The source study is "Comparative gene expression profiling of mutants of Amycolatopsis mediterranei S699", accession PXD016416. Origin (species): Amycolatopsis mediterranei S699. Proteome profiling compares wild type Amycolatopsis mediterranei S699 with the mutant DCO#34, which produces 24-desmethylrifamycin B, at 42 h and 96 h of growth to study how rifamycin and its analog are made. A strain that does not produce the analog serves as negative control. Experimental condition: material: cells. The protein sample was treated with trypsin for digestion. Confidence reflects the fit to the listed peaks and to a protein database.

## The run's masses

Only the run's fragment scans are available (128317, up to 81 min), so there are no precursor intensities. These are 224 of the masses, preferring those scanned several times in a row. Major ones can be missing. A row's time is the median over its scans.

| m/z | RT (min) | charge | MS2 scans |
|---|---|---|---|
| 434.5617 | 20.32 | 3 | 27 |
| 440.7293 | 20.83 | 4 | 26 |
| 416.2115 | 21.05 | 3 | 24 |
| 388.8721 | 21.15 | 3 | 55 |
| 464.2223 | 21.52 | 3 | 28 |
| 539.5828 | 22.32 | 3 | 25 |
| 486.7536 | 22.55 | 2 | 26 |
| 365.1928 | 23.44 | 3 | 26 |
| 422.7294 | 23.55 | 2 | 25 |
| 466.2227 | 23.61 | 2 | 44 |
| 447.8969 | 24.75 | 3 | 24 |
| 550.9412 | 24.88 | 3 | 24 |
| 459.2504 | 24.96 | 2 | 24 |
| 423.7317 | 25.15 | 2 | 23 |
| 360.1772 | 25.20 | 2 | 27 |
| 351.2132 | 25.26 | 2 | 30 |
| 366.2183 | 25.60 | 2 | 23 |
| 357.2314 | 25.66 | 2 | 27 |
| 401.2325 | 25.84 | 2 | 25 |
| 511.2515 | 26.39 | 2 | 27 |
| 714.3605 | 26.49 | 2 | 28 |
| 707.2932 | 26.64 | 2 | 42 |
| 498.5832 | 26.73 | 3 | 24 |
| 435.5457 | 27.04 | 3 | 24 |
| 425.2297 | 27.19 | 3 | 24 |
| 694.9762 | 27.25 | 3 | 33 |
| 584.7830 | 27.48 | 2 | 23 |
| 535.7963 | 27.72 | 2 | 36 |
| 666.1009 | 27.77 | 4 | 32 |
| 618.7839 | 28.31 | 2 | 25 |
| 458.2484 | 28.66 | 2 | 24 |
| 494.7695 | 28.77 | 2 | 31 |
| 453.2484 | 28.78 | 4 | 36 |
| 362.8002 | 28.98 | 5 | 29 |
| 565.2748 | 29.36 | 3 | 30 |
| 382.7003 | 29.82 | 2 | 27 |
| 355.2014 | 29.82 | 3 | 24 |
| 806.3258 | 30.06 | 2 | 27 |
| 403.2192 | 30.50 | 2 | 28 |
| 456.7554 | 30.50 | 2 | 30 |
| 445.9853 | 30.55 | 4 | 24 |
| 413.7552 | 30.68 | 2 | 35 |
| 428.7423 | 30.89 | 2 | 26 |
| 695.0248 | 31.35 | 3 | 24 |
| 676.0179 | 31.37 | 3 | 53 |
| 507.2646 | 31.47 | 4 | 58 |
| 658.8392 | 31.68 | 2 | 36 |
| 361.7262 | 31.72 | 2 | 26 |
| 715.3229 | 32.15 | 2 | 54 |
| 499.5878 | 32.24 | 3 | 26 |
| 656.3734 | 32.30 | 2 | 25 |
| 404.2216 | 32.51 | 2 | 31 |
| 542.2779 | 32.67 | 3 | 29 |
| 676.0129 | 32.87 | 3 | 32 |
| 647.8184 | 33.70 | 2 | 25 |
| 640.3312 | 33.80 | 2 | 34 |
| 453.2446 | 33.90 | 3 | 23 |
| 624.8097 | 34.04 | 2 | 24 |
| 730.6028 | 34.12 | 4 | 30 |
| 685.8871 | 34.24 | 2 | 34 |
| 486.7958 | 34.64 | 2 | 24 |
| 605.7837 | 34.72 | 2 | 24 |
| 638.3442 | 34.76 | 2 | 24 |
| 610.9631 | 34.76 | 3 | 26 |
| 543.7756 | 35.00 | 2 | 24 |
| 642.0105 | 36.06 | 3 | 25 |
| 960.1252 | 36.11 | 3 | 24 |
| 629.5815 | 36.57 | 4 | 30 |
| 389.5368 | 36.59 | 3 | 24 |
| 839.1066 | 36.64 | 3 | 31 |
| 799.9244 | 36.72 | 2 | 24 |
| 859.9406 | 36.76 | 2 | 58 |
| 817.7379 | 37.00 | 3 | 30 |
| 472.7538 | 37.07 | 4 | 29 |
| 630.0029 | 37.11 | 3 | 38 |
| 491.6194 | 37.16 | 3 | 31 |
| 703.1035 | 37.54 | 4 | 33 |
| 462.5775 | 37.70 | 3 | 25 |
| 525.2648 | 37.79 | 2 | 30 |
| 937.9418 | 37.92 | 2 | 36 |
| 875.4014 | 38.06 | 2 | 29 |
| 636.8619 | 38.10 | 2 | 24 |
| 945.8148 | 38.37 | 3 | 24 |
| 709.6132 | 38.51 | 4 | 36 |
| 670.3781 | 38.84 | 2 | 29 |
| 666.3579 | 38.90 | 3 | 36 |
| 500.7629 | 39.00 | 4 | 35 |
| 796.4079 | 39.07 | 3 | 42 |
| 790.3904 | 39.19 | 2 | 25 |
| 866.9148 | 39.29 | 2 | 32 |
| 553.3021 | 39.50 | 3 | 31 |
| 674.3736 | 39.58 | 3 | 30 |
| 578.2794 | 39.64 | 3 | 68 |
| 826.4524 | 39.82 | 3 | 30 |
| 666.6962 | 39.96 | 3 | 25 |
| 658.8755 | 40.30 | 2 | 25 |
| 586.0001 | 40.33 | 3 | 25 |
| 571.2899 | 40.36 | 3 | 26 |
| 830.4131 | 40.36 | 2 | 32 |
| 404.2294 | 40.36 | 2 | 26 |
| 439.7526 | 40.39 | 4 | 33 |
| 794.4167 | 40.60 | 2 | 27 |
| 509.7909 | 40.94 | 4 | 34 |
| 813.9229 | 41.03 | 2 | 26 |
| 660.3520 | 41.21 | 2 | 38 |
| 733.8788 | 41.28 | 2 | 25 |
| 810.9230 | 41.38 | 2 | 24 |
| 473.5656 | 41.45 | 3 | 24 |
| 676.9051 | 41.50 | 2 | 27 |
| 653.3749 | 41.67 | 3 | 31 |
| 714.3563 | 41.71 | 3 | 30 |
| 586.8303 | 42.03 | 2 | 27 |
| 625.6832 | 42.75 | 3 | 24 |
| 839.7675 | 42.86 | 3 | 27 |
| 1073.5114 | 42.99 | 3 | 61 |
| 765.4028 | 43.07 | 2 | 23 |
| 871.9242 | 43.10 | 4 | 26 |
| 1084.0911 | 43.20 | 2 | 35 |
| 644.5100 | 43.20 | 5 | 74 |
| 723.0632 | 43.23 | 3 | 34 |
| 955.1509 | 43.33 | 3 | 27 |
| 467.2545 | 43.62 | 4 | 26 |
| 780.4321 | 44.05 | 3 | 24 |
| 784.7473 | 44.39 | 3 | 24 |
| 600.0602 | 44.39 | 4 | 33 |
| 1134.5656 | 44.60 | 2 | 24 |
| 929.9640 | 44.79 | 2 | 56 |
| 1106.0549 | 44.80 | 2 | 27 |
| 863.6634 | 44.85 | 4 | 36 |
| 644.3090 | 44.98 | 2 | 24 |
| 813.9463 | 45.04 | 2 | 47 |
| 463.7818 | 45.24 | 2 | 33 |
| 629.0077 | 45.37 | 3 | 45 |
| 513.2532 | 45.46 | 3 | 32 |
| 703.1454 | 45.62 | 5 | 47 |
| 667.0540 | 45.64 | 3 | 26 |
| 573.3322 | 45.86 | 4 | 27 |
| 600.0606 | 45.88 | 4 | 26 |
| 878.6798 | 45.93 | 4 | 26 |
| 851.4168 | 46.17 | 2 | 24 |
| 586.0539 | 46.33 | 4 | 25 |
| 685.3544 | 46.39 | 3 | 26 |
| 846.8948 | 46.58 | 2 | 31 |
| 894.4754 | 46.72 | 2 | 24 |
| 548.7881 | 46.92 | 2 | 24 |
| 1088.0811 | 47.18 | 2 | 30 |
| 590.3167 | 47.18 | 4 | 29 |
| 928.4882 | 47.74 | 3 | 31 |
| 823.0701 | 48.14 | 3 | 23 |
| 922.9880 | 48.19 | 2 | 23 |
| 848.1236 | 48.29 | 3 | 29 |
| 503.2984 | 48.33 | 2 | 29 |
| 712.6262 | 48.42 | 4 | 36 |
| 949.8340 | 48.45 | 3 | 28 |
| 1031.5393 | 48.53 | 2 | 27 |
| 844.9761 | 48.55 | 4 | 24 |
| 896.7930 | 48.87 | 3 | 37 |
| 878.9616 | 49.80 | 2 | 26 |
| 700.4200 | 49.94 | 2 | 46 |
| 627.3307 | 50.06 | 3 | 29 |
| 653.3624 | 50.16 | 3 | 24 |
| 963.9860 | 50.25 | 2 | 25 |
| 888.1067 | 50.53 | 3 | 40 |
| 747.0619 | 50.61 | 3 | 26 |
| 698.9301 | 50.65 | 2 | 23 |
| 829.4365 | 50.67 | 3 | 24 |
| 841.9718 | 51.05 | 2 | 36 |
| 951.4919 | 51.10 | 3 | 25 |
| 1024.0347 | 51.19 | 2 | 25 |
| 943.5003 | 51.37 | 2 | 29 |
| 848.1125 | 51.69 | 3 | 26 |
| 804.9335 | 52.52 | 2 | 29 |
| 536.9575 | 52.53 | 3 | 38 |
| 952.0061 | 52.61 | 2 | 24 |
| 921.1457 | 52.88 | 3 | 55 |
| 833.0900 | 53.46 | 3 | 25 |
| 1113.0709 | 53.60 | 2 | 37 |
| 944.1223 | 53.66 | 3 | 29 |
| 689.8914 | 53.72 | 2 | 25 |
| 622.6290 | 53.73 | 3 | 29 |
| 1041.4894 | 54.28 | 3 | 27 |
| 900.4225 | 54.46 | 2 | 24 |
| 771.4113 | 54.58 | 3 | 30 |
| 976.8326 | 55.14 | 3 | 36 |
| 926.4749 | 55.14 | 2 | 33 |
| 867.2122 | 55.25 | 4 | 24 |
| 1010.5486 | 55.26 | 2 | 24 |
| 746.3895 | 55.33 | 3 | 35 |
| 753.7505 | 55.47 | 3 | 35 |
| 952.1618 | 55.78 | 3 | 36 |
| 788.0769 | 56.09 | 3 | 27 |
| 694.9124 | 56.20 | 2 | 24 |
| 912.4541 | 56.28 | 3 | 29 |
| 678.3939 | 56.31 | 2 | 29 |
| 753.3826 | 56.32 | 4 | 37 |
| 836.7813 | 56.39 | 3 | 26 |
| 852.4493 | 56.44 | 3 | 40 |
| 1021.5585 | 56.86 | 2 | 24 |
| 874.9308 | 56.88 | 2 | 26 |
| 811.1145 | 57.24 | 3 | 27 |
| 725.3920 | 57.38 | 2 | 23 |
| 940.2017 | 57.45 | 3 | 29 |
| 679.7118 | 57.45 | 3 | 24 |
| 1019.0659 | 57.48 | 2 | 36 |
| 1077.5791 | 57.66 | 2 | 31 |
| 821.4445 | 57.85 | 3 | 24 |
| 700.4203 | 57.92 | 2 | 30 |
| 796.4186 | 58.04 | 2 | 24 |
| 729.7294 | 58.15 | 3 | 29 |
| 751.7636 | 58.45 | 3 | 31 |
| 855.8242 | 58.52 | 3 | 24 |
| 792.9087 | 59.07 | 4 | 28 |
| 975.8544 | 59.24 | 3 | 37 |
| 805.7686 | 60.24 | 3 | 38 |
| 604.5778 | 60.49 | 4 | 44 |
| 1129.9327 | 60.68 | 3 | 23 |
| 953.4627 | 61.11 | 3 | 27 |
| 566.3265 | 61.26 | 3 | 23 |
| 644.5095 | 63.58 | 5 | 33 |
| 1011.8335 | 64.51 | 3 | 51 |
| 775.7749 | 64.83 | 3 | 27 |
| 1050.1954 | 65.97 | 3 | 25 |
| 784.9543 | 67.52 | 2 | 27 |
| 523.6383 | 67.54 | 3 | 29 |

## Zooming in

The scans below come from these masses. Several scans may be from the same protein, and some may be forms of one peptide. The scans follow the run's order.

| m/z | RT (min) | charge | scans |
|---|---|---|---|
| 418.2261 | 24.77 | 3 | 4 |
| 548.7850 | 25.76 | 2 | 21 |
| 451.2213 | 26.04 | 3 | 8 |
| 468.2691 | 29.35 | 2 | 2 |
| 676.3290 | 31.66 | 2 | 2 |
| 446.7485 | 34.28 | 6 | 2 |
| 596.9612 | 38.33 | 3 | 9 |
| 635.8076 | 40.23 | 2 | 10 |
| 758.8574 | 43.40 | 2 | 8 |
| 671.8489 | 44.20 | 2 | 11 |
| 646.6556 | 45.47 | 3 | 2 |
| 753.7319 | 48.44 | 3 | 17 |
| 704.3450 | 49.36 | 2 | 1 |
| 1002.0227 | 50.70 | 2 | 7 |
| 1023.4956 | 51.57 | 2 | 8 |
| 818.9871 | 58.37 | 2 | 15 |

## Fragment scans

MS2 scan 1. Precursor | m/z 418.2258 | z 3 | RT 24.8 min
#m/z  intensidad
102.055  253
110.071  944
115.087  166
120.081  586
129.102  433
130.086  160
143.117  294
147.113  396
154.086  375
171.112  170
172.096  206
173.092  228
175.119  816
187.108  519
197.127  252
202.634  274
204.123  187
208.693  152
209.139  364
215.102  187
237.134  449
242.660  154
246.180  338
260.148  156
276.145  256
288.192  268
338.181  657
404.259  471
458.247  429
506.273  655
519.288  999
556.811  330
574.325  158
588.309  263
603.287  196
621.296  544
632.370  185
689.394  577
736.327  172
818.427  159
Matches: {"HVTPEGLDTKR": "high, 99%"}
Source protein: Ribonucleoside-diphosphate reductase (RAM_14635, A0A9R0U8C9)
Fragment annotation:
* 102.055 = Imm-E
* 110.071 = Imm-H
* 143.117 = GL-CO internal
* 171.112 = GL internal
* 175.119 = y1
* 202.634 = y3 2+
* 209.139 = a2
* 237.134 = b2
* 260.148 = y4 2+
* 338.181 = b3
* 404.259 = y3
* 458.247 = y8 2+
* 519.288 = y4
* 603.287 = b6-H2O
* 621.296 = b6
* 632.370 = y5
* 689.394 = y6
* 818.427 = y7

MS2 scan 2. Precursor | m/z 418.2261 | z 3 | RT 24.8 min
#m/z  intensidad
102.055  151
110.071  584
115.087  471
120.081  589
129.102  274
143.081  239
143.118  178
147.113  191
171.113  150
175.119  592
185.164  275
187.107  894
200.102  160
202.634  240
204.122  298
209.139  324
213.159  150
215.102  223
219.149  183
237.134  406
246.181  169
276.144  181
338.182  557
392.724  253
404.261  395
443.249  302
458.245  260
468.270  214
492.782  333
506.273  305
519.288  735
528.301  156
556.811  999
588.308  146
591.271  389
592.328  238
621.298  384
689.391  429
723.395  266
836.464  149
Same precursor as scan 1 and at about the same time. Recurring here: scan 1's b3, b6, y1, y3, y3 2+, y4, y6 and y8 2+.
Matches: {"HVTPEGLDTKR": "high, 99%"}
Source protein: Ribonucleoside-diphosphate reductase (RAM_14635, A0A9R0U8C9)
Fragment annotation:
* 102.055 = Imm-E
* 110.071 = Imm-H
* 175.119 = y1
* 202.634 = y3 2+
* 209.139 = a2
* 237.134 = b2
* 338.182 = b3
* 404.261 = y3
* 458.245 = y8 2+
* 519.288 = y4
* 621.298 = b6
* 689.391 = y6

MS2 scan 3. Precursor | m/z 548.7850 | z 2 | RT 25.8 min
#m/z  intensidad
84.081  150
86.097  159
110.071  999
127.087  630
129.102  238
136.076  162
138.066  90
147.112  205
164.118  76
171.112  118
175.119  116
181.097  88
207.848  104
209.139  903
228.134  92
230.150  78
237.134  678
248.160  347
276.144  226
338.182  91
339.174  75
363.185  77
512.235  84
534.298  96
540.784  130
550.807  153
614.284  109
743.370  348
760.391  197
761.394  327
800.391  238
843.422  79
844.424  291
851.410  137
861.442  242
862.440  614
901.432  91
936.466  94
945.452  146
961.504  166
Compared with scan 1, the neutral mass is about 156.10 Da lighter. Recurring here: scan 1's b2 and b3. Shifted by that mass: scan 1's y3 to 248.160 (y2 here), y4 to 363.185 (y3 here).
Matches: {"HVTPEGLDTK": "high, 99%"}
Source protein: Ribonucleoside-diphosphate reductase (RAM_14635, A0A9R0U8C9)
Fragment annotation:
* 84.081 = Imm-K-NH3
* 86.097 = Imm-L/I
* 110.071 = Imm-H
* 129.102 = y1-H2O
* 147.112 = y1
* 209.139 = a2
* 230.150 = y2-H2O
* 237.134 = b2
* 248.160 = y2
* 338.182 = b3
* 363.185 = y3
* 512.235 = PEGLD internal

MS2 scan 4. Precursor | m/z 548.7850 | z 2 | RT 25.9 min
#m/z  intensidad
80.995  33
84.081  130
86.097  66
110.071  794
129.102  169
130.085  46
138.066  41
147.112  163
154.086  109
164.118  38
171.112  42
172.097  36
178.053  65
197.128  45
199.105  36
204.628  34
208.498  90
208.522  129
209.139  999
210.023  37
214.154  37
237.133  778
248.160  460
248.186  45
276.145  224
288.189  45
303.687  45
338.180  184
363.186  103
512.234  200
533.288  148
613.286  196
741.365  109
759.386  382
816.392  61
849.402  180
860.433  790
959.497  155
Same precursor as scan 3 and at about the same time. The peaks in common include that scan's b2, b3, y1, y2 and y3.
Matches: {"HVTPEGLDTK": "high, 99%"}
Source protein: Ribonucleoside-diphosphate reductase (RAM_14635, A0A9R0U8C9)
Fragment annotation:
* 84.081 = Imm-K-NH3
* 86.097 = Imm-L/I
* 110.071 = Imm-H
* 129.102 = y1-H2O
* 130.085 = y1-NH3
* 147.112 = y1
* 171.112 = GL internal
* 209.139 = a2
* 237.133 = b2
* 248.160 = y2
* 338.180 = b3
* 363.186 = y3
* 512.234 = PEGLD internal
* 533.288 = y5
* 759.386 = y7
* 849.402 = b8
* 860.433 = y8
* 959.497 = y9

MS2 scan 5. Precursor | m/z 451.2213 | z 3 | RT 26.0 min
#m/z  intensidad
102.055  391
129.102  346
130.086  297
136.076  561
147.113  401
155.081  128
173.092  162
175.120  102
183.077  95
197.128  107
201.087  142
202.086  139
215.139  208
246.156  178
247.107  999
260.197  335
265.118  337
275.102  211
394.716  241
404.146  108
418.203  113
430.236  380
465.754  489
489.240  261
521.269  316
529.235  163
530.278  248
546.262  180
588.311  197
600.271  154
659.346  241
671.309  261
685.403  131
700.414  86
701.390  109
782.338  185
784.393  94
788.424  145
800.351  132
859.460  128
Matches: {"EYEAAADRGEIK": "high, 99%"}
Source protein: Ribonucleoside-diphosphate reductase (RAM_14635, A0A9R0U8C9)
Fragment annotation:
* 102.055 = a1
* 129.102 = y1-H2O
* 130.086 = y1-NH3
* 136.076 = Imm-Y
* 147.113 = y1
* 173.092 = EA-CO internal
* 183.077 = EA-H2O internal
* 201.087 = EA internal
* 260.197 = y2
* 265.118 = a2
* 275.102 = b2-H2O
* 394.716 = y7 2+
* 404.146 = b3-H2O
* 430.236 = y8 2+
* 465.754 = y9 2+
* 521.269 = y10-H2O 2+
* 530.278 = y10 2+
* 788.424 = y7
* 859.460 = y8

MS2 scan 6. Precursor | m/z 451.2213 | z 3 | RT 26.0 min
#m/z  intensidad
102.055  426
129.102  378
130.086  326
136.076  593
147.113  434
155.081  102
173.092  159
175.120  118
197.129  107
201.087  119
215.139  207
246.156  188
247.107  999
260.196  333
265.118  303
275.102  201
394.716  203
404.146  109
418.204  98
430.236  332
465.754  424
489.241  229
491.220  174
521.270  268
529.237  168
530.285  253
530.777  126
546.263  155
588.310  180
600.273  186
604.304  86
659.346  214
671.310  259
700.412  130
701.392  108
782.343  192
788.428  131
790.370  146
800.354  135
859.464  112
Same precursor as scan 5 and at about the same time. Recurring here: scan 5's y1, y2, y7, y7 2+, y8, y8 2+ and y9 2+.
Matches: {"EYEAAADRGEIK": "high, 99%"}
Source protein: Ribonucleoside-diphosphate reductase (RAM_14635, A0A9R0U8C9)
Fragment annotation:
* 102.055 = a1
* 129.102 = y1-H2O
* 130.086 = y1-NH3
* 136.076 = Imm-Y
* 147.113 = y1
* 173.092 = EA-CO internal
* 201.087 = EA internal
* 260.196 = y2
* 265.118 = a2
* 275.102 = b2-H2O
* 394.716 = y7 2+
* 404.146 = b3-H2O
* 430.236 = y8 2+
* 465.754 = y9 2+
* 521.270 = y10-H2O 2+
* 788.428 = y7
* 859.464 = y8

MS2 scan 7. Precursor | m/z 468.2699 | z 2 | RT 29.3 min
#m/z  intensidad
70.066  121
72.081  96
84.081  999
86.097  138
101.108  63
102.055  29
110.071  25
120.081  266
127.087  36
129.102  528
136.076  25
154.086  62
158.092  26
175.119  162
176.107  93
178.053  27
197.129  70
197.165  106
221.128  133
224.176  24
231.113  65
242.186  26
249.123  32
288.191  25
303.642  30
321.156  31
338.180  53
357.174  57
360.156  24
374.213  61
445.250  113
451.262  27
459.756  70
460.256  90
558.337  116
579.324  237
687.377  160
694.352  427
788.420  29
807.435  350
Matches: {"KLDQLYR": "high, 99%"}
Source protein: Ribonucleoside-diphosphate reductase (RAM_14635, A0A9R0U8C9)
Fragment annotation:
* 84.081 = Imm-K-NH3
* 86.097 = Imm-L/I
* 101.108 = a1
* 136.076 = Imm-Y
* 158.092 = y1-NH3
* 175.119 = y1
* 224.176 = b2-H2O
* 242.186 = b2
* 321.156 = y2-NH3
* 338.180 = y2
* 357.174 = LDQ internal
* 451.262 = y3
* 459.756 = precursor-NH3 2+
* 579.324 = y4
* 694.352 = y5
* 807.435 = y6

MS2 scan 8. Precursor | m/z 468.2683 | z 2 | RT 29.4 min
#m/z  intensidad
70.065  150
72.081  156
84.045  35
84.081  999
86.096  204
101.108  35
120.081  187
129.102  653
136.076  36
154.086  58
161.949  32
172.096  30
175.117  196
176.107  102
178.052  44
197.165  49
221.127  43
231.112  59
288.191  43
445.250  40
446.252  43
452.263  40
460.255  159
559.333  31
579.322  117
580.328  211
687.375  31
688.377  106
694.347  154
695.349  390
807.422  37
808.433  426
The same precursor as scan 7 and at about the same time. The peaks in common include scan 7's y1, y4, y5 and y6.
Matches: {"KLDQLYR": "high, 98%"}
Source protein: Ribonucleoside-diphosphate reductase (RAM_14635, A0A9R0U8C9)
Fragment annotation:
* 84.045 = Imm-Q-NH3
* 84.081 = Imm-K-NH3
* 86.096 = Imm-L/I
* 101.108 = a1
* 136.076 = Imm-Y
* 175.117 = y1
* 579.322 = y4
* 694.347 = y5
* 807.422 = y6

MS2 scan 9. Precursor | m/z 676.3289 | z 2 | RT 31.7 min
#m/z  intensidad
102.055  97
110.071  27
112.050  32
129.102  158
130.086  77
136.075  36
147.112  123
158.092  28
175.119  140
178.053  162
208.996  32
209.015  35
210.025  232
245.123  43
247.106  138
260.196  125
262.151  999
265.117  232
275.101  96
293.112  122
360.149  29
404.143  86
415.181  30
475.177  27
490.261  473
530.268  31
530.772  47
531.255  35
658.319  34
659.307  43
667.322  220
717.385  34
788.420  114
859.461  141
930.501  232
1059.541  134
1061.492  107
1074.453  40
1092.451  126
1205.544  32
The same neutral mass as scan 5, at another charge, but 6 min later. The peaks in common include scan 5's y1, y2, y7, y8 and y10 2+.
Matches: {"EYEAAADRGEIK": "high, 99%"}
Source protein: Ribonucleoside-diphosphate reductase (RAM_14635, A0A9R0U8C9)
Fragment annotation:
* 102.055 = a1
* 129.102 = y1-H2O
* 130.086 = y1-NH3
* 136.075 = Imm-Y
* 147.112 = y1
* 260.196 = y2
* 265.117 = a2
* 275.101 = b2-H2O
* 293.112 = b2
* 404.143 = b3-H2O
* 475.177 = b4-H2O
* 530.268 = y10 2+
* 667.322 = precursor-H2O 2+
* 717.385 = y6
* 788.420 = y7
* 859.461 = y8
* 930.501 = y9
* 1059.541 = y10
* 1074.453 = b10-H2O
* 1092.451 = b10
* 1205.544 = b11

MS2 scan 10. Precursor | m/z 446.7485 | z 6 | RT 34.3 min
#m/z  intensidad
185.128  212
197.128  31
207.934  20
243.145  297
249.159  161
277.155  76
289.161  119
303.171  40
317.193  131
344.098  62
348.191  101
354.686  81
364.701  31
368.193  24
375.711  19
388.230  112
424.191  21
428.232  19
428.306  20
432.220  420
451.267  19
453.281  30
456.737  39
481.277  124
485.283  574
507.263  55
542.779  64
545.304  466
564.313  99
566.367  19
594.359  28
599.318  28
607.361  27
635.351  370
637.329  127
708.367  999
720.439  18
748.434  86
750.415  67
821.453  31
Matches: unassigned
Some peaks fit a peptide that may have been co-isolated: ALYLDAAR (2+), giving b2 185.128, y3 317.193, b3 348.191, y4 432.220, y5 545.304, y6 708.367, y7 821.453

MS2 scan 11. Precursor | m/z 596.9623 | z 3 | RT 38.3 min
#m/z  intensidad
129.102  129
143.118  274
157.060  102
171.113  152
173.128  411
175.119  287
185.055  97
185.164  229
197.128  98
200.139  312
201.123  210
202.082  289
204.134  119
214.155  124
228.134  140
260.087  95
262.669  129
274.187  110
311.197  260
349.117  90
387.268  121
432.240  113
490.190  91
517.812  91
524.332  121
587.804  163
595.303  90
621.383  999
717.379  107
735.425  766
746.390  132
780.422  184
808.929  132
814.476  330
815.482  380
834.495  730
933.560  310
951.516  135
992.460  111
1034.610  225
Matches: {"SNM[+15.9949]SGDFTVVNPHLVR": "high, 99%"}
Source protein: Ribonucleoside-diphosphate reductase (RAM_14635, A0A9R0U8C9)
Fragment annotation:
* 173.128 = TV-CO internal
* 175.119 = y1
* 185.055 = b2-NH3
* 201.123 = TV internal
* 202.082 = b2
* 260.087 = SGD internal
* 262.669 = y4 2+
* 274.187 = y2
* 311.197 = y5 2+
* 349.117 = b3
* 387.268 = y3
* 517.812 = y9 2+
* 524.332 = y4
* 621.383 = y5
* 735.425 = y6
* 834.495 = y7
* 933.560 = y8
* 1034.610 = y9

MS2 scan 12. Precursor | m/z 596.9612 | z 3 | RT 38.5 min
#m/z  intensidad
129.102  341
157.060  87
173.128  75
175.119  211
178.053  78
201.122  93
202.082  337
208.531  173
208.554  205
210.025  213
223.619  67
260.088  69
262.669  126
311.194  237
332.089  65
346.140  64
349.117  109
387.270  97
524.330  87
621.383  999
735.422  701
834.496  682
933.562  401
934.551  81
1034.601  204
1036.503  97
Same precursor as scan 11 and at about the same time. Recurring here: that scan's y4, y4 2+, y5, y5 2+, y6, y7, y8 and y9.
Matches: {"SNM[+15.9949]SGDFTVVNPHLVR": "high, 99%"}
Source protein: Ribonucleoside-diphosphate reductase (RAM_14635, A0A9R0U8C9)
Fragment annotation:
* 173.128 = TV-CO internal
* 175.119 = y1
* 201.122 = TV internal
* 202.082 = b2
* 260.088 = SGD internal
* 262.669 = y4 2+
* 311.194 = y5 2+
* 332.089 = b3-NH3
* 349.117 = b3
* 387.270 = y3
* 524.330 = y4
* 621.383 = y5
* 735.422 = y6
* 834.496 = y7
* 933.562 = y8
* 1034.601 = y9

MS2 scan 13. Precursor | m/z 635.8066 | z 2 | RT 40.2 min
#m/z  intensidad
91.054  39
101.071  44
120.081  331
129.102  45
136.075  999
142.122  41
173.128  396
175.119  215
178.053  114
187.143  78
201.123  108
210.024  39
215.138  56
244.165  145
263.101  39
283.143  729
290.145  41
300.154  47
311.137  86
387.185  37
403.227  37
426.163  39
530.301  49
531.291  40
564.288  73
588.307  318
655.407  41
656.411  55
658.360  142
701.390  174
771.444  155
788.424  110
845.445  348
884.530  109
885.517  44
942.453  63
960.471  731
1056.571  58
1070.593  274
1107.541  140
Matches: {"YFDGSLGQIDR": "high, 99%"}
Source protein: Ribonucleoside-diphosphate reductase (RAM_14635, A0A9R0U8C9)
Fragment annotation:
* 101.071 = Imm-Q
* 120.081 = Imm-F
* 136.075 = Imm-Y
* 175.119 = y1
* 263.101 = FD internal
* 283.143 = a2
* 290.145 = y2
* 311.137 = b2
* 403.227 = y3
* 426.163 = b3
* 531.291 = y4
* 588.307 = y5
* 701.390 = y6
* 788.424 = y7
* 845.445 = y8
* 942.453 = y9-H2O
* 960.471 = y9
* 1107.541 = y10
Apparently also in the isolation window: TVGELIQNQIR (2+), giving b2 201.123, b4 387.185, y4 530.301, y5 658.360, y6 771.444, y7 884.530, y9 1070.593

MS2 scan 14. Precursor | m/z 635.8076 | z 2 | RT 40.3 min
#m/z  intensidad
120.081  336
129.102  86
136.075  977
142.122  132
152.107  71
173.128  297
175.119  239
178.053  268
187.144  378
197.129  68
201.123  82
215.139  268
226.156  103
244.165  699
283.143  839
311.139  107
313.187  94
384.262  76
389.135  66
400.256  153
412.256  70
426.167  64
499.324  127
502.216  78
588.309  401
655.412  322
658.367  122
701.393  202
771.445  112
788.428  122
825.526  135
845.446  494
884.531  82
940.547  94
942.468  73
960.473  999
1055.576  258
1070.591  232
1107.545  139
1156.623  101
Same precursor as scan 13 and at about the same time. Recurring here: scan 13's b3, y1, y5, y6, y7, y8, y9 and y10.
Matches: {"YFDGSLGQIDR": "high, 99%"}
Source protein: Ribonucleoside-diphosphate reductase (RAM_14635, A0A9R0U8C9)
Fragment annotation:
* 120.081 = Imm-F
* 136.075 = Imm-Y
* 173.128 = SL-CO internal
* 175.119 = y1
* 201.123 = SL internal
* 283.143 = a2
* 311.139 = b2
* 412.256 = LGQI internal
* 426.167 = b3
* 588.309 = y5
* 701.393 = y6
* 788.428 = y7
* 845.446 = y8
* 942.468 = y9-H2O
* 960.473 = y9
* 1107.545 = y10
Apparently also in the isolation window: LTDDGIGVVGVPK (2+), giving b2 215.139, y2 244.165, y4 400.256, y5 499.324, b5 502.216, y7 655.412, y10 940.547, y11 1055.576, y12 1156.623

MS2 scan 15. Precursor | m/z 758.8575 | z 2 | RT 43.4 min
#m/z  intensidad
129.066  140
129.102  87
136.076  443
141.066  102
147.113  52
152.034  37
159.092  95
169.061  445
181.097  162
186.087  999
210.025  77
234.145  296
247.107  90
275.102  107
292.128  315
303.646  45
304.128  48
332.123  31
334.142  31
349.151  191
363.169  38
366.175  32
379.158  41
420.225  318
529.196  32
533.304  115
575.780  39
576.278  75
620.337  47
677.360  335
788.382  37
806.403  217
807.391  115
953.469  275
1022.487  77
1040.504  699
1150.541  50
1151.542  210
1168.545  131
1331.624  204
Matches: {"GQYQSFEGSLWSK": "high, 99%"}
Source protein: Ribonucleoside-diphosphate reductase (RAM_14635, A0A9R0U8C9)
Fragment annotation:
* 129.102 = y1-H2O
* 136.076 = Imm-Y
* 147.113 = y1
* 159.092 = Imm-W
* 169.061 = b2-NH3
* 186.087 = b2
* 234.145 = y2
* 292.128 = QY internal
* 332.123 = b3-NH3
* 349.151 = b3
* 363.169 = QSF internal
* 379.158 = YQS internal
* 420.225 = y3
* 533.304 = y4
* 575.780 = y10-H2O 2+
* 620.337 = y5
* 677.360 = y6
* 806.403 = y7
* 953.469 = y8
* 1022.487 = y9-H2O
* 1040.504 = y9
* 1150.541 = y10-H2O
* 1151.542 = y10-NH3
* 1331.624 = y11

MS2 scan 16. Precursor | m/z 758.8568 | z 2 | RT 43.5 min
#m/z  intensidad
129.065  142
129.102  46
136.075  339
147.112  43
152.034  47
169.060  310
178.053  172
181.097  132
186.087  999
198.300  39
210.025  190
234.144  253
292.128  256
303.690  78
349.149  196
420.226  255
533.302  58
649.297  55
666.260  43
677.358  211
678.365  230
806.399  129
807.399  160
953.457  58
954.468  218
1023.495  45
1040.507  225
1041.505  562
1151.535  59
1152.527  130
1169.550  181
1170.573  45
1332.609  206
Same precursor as scan 15 and at about the same time. The peaks in common include scan 15's y1, y2, y3, y4, y6, y7, y8 and y9.
Matches: {"GQYQSFEGSLWSK": "high, 99%"}
Source protein: Ribonucleoside-diphosphate reductase (RAM_14635, A0A9R0U8C9)
Fragment annotation:
* 129.102 = y1-H2O
* 136.075 = Imm-Y
* 147.112 = y1
* 169.060 = b2-NH3
* 186.087 = b2
* 234.144 = y2
* 292.128 = QY internal
* 349.149 = b3
* 420.226 = y3
* 533.302 = y4
* 677.358 = y6
* 806.399 = y7
* 953.457 = y8
* 1040.507 = y9
* 1151.535 = y10-NH3

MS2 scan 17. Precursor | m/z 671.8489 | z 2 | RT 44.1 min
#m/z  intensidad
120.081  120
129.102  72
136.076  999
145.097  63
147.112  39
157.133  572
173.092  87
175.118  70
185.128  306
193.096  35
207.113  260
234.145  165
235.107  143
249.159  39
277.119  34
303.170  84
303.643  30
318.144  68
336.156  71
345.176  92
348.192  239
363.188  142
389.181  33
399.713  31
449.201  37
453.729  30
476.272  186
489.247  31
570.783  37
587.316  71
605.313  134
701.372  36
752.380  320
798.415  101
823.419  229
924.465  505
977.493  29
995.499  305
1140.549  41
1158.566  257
Matches: {"ALYATAFEIESK": "high, 99%"}
Source protein: Ribonucleoside-diphosphate reductase (RAM_14635, A0A9R0U8C9)
Fragment annotation:
* 120.081 = Imm-F
* 129.102 = y1-H2O
* 136.076 = Imm-Y
* 145.097 = AT-CO internal
* 147.112 = y1
* 157.133 = a2
* 173.092 = AT internal
* 185.128 = b2
* 207.113 = YA-CO internal
* 234.145 = y2
* 235.107 = YA internal
* 277.119 = FE internal
* 318.144 = YAT-H2O internal
* 336.156 = YAT internal
* 345.176 = y3-H2O
* 348.192 = b3
* 363.188 = y3
* 449.201 = TAFE internal
* 453.729 = y8-H2O 2+
* 476.272 = y4
* 489.247 = y9-H2O 2+
* 570.783 = y10-H2O 2+
* 605.313 = y5
* 752.380 = y6
* 823.419 = y7
* 924.465 = y8
* 977.493 = y9-H2O
* 995.499 = y9
* 1140.549 = y10-H2O
* 1158.566 = y10

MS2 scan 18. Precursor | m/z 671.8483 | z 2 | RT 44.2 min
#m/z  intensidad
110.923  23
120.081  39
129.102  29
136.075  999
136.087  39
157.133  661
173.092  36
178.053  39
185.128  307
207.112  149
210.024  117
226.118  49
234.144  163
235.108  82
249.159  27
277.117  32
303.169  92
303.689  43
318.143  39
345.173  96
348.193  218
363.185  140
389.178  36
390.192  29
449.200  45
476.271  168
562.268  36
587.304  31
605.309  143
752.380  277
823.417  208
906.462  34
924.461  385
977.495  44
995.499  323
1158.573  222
Same precursor as scan 17 and at about the same time. The peaks in common include that scan's y3, y4, y5, y6, y7, y8, y9 and y10.
Matches: {"ALYATAFEIESK": "high, 99%"}
Source protein: Ribonucleoside-diphosphate reductase (RAM_14635, A0A9R0U8C9)
Fragment annotation:
* 120.081 = Imm-F
* 129.102 = y1-H2O
* 136.075 = Imm-Y
* 157.133 = a2
* 173.092 = AT internal
* 185.128 = b2
* 207.112 = YA-CO internal
* 234.144 = y2
* 235.108 = YA internal
* 277.117 = FE internal
* 345.173 = y3-H2O
* 348.193 = b3
* 363.185 = y3
* 449.200 = TAFE internal
* 476.271 = y4
* 587.304 = y5-H2O
* 605.309 = y5
* 752.380 = y6
* 823.417 = y7
* 906.462 = y8-H2O
* 924.461 = y8
* 977.495 = y9-H2O
* 995.499 = y9
* 1158.573 = y10

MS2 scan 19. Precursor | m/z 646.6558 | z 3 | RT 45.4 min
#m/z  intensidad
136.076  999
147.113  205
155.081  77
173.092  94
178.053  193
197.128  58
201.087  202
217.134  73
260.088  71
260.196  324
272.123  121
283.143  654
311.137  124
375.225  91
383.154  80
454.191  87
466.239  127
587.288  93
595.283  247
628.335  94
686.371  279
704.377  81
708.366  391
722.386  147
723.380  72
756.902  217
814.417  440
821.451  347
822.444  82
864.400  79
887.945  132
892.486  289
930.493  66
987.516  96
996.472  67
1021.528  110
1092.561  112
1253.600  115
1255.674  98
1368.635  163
Matches: {"YFDGSLGQIDRVPDDLK": "high, 99%"}
Source protein: Ribonucleoside-diphosphate reductase (RAM_14635, A0A9R0U8C9)
Fragment annotation:
* 136.076 = Imm-Y
* 147.113 = y1
* 197.128 = VP internal
* 260.088 = DGS internal
* 260.196 = y2
* 283.143 = a2
* 311.137 = b2
* 375.225 = y3
* 628.335 = y11 2+
* 686.371 = y6
* 756.902 = y14 2+
* 814.417 = y15 2+
* 887.945 = y16 2+
* 1255.674 = y11
Apparently also in the isolation window: EAAEALLEFGSR (2+), giving b2 201.087, b3 272.123, y4 466.239, y5 595.283, y6 708.366, y7 821.451, y8 892.486, y9 1021.528, y10 1092.561

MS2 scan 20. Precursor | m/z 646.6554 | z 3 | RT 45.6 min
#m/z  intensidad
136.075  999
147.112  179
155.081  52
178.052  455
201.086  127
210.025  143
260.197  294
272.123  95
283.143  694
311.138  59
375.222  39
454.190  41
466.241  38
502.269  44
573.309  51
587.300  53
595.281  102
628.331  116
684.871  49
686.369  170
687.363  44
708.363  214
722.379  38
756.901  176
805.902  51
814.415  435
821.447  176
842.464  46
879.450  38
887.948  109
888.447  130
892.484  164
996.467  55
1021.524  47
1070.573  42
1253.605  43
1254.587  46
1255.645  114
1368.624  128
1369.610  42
The same precursor as scan 19 and at about the same time. The peaks in common include scan 19's y1, y2, y3, y6, y11 2+, y14 2+, y15 2+ and y16 2+.
Matches: {"YFDGSLGQIDRVPDDLK": "fairly high, 90%"}
Source protein: Ribonucleoside-diphosphate reductase (RAM_14635, A0A9R0U8C9)
Fragment annotation:
* 136.075 = Imm-Y
* 147.112 = y1
* 260.197 = y2
* 283.143 = a2
* 311.138 = b2
* 375.222 = y3
* 587.300 = y5
* 628.331 = y11 2+
* 684.871 = y12 2+
* 686.369 = y6
* 756.901 = y14 2+
* 805.902 = y15-NH3 2+
* 814.415 = y15 2+
* 842.464 = y7
* 887.948 = y16 2+
* 888.447 = y16 2+ isotope
* 1070.573 = y9
* 1255.645 = y11
Apparently also in the isolation window: EAAEALLEFGSR (2+), giving b2 201.086, b3 272.123, y4 466.241, y5 595.281, y6 708.363, y7 821.447, y8 892.484, y9 1021.524

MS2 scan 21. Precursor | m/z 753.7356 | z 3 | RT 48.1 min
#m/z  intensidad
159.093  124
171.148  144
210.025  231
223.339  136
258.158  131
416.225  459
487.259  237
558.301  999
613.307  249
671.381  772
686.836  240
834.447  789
Matches: {"QKWIDQAQSLNLYIAAPSGR": "fairly high, 90%"}
Source protein: Ribonucleoside-diphosphate reductase (RAM_14635, A0A9R0U8C9)
Fragment annotation:
* 159.093 = Imm-W
* 416.225 = y4
* 487.259 = y5
* 558.301 = y6
* 671.381 = y7
* 834.447 = y8

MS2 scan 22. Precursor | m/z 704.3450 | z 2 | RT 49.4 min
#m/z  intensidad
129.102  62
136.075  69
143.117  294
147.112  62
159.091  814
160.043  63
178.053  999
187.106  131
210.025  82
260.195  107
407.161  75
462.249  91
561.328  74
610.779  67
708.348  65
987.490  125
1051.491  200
Matches: {"GLWDEVM[+15.9949]VSDLK": "high, 99%"}
Source protein: Ribonucleoside-diphosphate reductase (RAM_14635, A0A9R0U8C9)
Fragment annotation:
* 129.102 = y1-H2O
* 143.117 = a2
* 147.112 = y1
* 159.091 = Imm-W
* 187.106 = VS internal
* 260.195 = y2
* 462.249 = y4
* 561.328 = y5
* 610.779 = y10-NH3 2+
* 708.348 = y6
* 987.490 = y9-CH4SO
* 1051.491 = y9

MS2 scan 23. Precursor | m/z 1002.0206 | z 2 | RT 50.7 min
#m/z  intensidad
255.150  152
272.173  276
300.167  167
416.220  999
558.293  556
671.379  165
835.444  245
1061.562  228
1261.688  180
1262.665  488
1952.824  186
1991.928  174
Against scan 21, the neutral mass is about 256.16 Da lighter. Shared peaks include that scan's y4, y6 and y7.
Matches: {"WIDQAQSLNLYIAAPSGR": "fairly high, 90%"}
Source protein: Ribonucleoside-diphosphate reductase (RAM_14635, A0A9R0U8C9)
Fragment annotation:
* 272.173 = a2
* 300.167 = b2
* 416.220 = y4
* 558.293 = y6
* 671.379 = y7
* 1061.562 = y10
* 1261.688 = y12

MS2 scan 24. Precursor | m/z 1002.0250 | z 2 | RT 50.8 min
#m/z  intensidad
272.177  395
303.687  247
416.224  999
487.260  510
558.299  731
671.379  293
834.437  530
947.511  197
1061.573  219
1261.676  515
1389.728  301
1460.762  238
The same precursor as scan 23 and at about the same time. Shared peaks include scan 23's y4, y6, y7, y10 and y12.
Matches: {"WIDQAQSLNLYIAAPSGR": "high, 99%"}
Source protein: Ribonucleoside-diphosphate reductase (RAM_14635, A0A9R0U8C9)
Fragment annotation:
* 272.177 = a2
* 416.224 = y4
* 487.260 = y5
* 558.299 = y6
* 671.379 = y7
* 834.437 = y8
* 947.511 = y9
* 1061.573 = y10
* 1261.676 = y12
* 1389.728 = y13
* 1460.762 = y14

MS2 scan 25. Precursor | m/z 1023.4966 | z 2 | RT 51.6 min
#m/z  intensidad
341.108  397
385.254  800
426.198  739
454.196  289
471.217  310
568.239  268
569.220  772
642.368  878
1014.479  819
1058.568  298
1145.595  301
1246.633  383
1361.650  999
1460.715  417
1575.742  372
Matches: {"QGDGLDVDTSSTLDWAPLR": "fairly high, 90%"}
Source protein: Ribonucleoside-diphosphate reductase (RAM_14635, A0A9R0U8C9)
Fragment annotation:
* 341.108 = b4-NH3
* 385.254 = y3
* 454.196 = b5-NH3
* 471.217 = b5
* 568.239 = b6-H2O
* 569.220 = b6-NH3
* 642.368 = y5
* 1014.479 = precursor-H2O 2+
* 1058.568 = y9
* 1145.595 = y10
* 1246.633 = y11
* 1361.650 = y12
* 1460.715 = y13
* 1575.742 = y14

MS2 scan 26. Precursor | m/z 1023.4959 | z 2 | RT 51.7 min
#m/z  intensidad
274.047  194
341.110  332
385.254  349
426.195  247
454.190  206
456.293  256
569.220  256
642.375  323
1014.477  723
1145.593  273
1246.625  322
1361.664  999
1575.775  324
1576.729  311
The same precursor as scan 25 and at about the same time. Recurring here: that scan's y3, y5, y10, y11, y12 and y14.
Matches: {"QGDGLDVDTSSTLDWAPLR": "fairly high, 90%"}
Source protein: Ribonucleoside-diphosphate reductase (RAM_14635, A0A9R0U8C9)
Fragment annotation:
* 341.110 = b4-NH3
* 385.254 = y3
* 454.190 = b5-NH3
* 456.293 = y4
* 569.220 = b6-NH3
* 642.375 = y5
* 1014.477 = precursor-H2O 2+
* 1145.593 = y10
* 1246.625 = y11
* 1361.664 = y12
* 1575.775 = y14

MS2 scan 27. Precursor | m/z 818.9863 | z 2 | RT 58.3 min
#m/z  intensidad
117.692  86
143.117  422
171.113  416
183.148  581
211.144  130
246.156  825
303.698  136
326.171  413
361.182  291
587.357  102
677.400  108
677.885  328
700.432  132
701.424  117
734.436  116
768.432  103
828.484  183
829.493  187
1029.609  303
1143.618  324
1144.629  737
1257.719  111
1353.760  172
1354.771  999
Matches: {"GILPIDSLQLLIDAR": "high, 99%"}
Source protein: Ribonucleoside-diphosphate reductase (RAM_14635, A0A9R0U8C9)
Fragment annotation:
* 143.117 = a2
* 171.113 = b2
* 183.148 = LP-CO internal
* 211.144 = LP internal
* 246.156 = y2
* 326.171 = PID internal
* 361.182 = y3
* 587.357 = y5
* 677.400 = y12 2+
* 700.432 = y6
* 828.484 = y7
* 829.493 = y7 isotope
* 1143.618 = y10
* 1353.760 = y12

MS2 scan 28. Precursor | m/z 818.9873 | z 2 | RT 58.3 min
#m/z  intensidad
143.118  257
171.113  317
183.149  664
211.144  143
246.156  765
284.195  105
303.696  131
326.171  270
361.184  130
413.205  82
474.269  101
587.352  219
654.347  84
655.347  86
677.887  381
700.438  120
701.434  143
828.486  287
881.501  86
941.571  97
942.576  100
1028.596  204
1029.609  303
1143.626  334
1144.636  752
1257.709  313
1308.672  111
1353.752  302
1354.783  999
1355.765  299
Same precursor as scan 27 and at about the same time. Recurring here: that scan's b2, y2, y3, y5, y6, y7, y10 and y12.
Matches: {"GILPIDSLQLLIDAR": "high, 99%"}
Source protein: Ribonucleoside-diphosphate reductase (RAM_14635, A0A9R0U8C9)
Fragment annotation:
* 143.118 = a2
* 171.113 = b2
* 246.156 = y2
* 284.195 = b3
* 326.171 = PID internal
* 361.184 = y3
* 474.269 = y4
* 587.352 = y5
* 654.347 = PIDSLQ internal
* 700.438 = y6
* 828.486 = y7
* 941.571 = y8
* 942.576 = y8 isotope
* 1028.596 = y9
* 1143.626 = y10
* 1353.752 = y12

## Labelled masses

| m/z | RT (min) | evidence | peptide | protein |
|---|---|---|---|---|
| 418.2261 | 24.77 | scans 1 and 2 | HVTPEGLDTKR | Ribonucleoside-diphosphate reductase (A0A9R0U8C9) |
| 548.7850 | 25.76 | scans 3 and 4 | HVTPEGLDTK | Ribonucleoside-diphosphate reductase (A0A9R0U8C9) |
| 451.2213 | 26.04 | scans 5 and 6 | EYEAAADRGEIK | Ribonucleoside-diphosphate reductase (A0A9R0U8C9) |
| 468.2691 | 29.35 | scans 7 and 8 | KLDQLYR | Ribonucleoside-diphosphate reductase (A0A9R0U8C9) |
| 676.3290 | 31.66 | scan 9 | EYEAAADRGEIK | Ribonucleoside-diphosphate reductase (A0A9R0U8C9) |
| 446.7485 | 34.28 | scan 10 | not assigned | - |
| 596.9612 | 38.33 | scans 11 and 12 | SNM[+15.9949]SGDFTVVNPHLVR | Ribonucleoside-diphosphate reductase (A0A9R0U8C9) |
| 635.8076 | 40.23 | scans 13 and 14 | YFDGSLGQIDR | Ribonucleoside-diphosphate reductase (A0A9R0U8C9) |
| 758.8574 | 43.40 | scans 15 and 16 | GQYQSFEGSLWSK | Ribonucleoside-diphosphate reductase (A0A9R0U8C9) |
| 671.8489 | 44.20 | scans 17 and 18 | ALYATAFEIESK | Ribonucleoside-diphosphate reductase (A0A9R0U8C9) |
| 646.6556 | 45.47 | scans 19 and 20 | YFDGSLGQIDRVPDDLK | Ribonucleoside-diphosphate reductase (A0A9R0U8C9) |
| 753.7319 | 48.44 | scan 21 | QKWIDQAQSLNLYIAAPSGR | Ribonucleoside-diphosphate reductase (A0A9R0U8C9) |
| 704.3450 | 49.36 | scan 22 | GLWDEVM[+15.9949]VSDLK | Ribonucleoside-diphosphate reductase (A0A9R0U8C9) |
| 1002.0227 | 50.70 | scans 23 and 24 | WIDQAQSLNLYIAAPSGR | Ribonucleoside-diphosphate reductase (A0A9R0U8C9) |
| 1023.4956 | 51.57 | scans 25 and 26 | QGDGLDVDTSSTLDWAPLR | Ribonucleoside-diphosphate reductase (A0A9R0U8C9) |
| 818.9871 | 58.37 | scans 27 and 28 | GILPIDSLQLLIDAR | Ribonucleoside-diphosphate reductase (A0A9R0U8C9) |

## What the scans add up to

- Scans 1, 2, 3, 4, 5, 6, 7, 8, 9, 11, 12, 13, 14, 15, 16, 17, 18, 19, 20, 21, 22, 23, 24, 25, 26, 27 and 28: 14 peptides of Ribonucleoside-diphosphate reductase (RAM_14635, A0A9R0U8C9). These scans cover residues 509-520, 595-605, 691-737, 780-795, 801-841 and 851-877 of its 972 residues.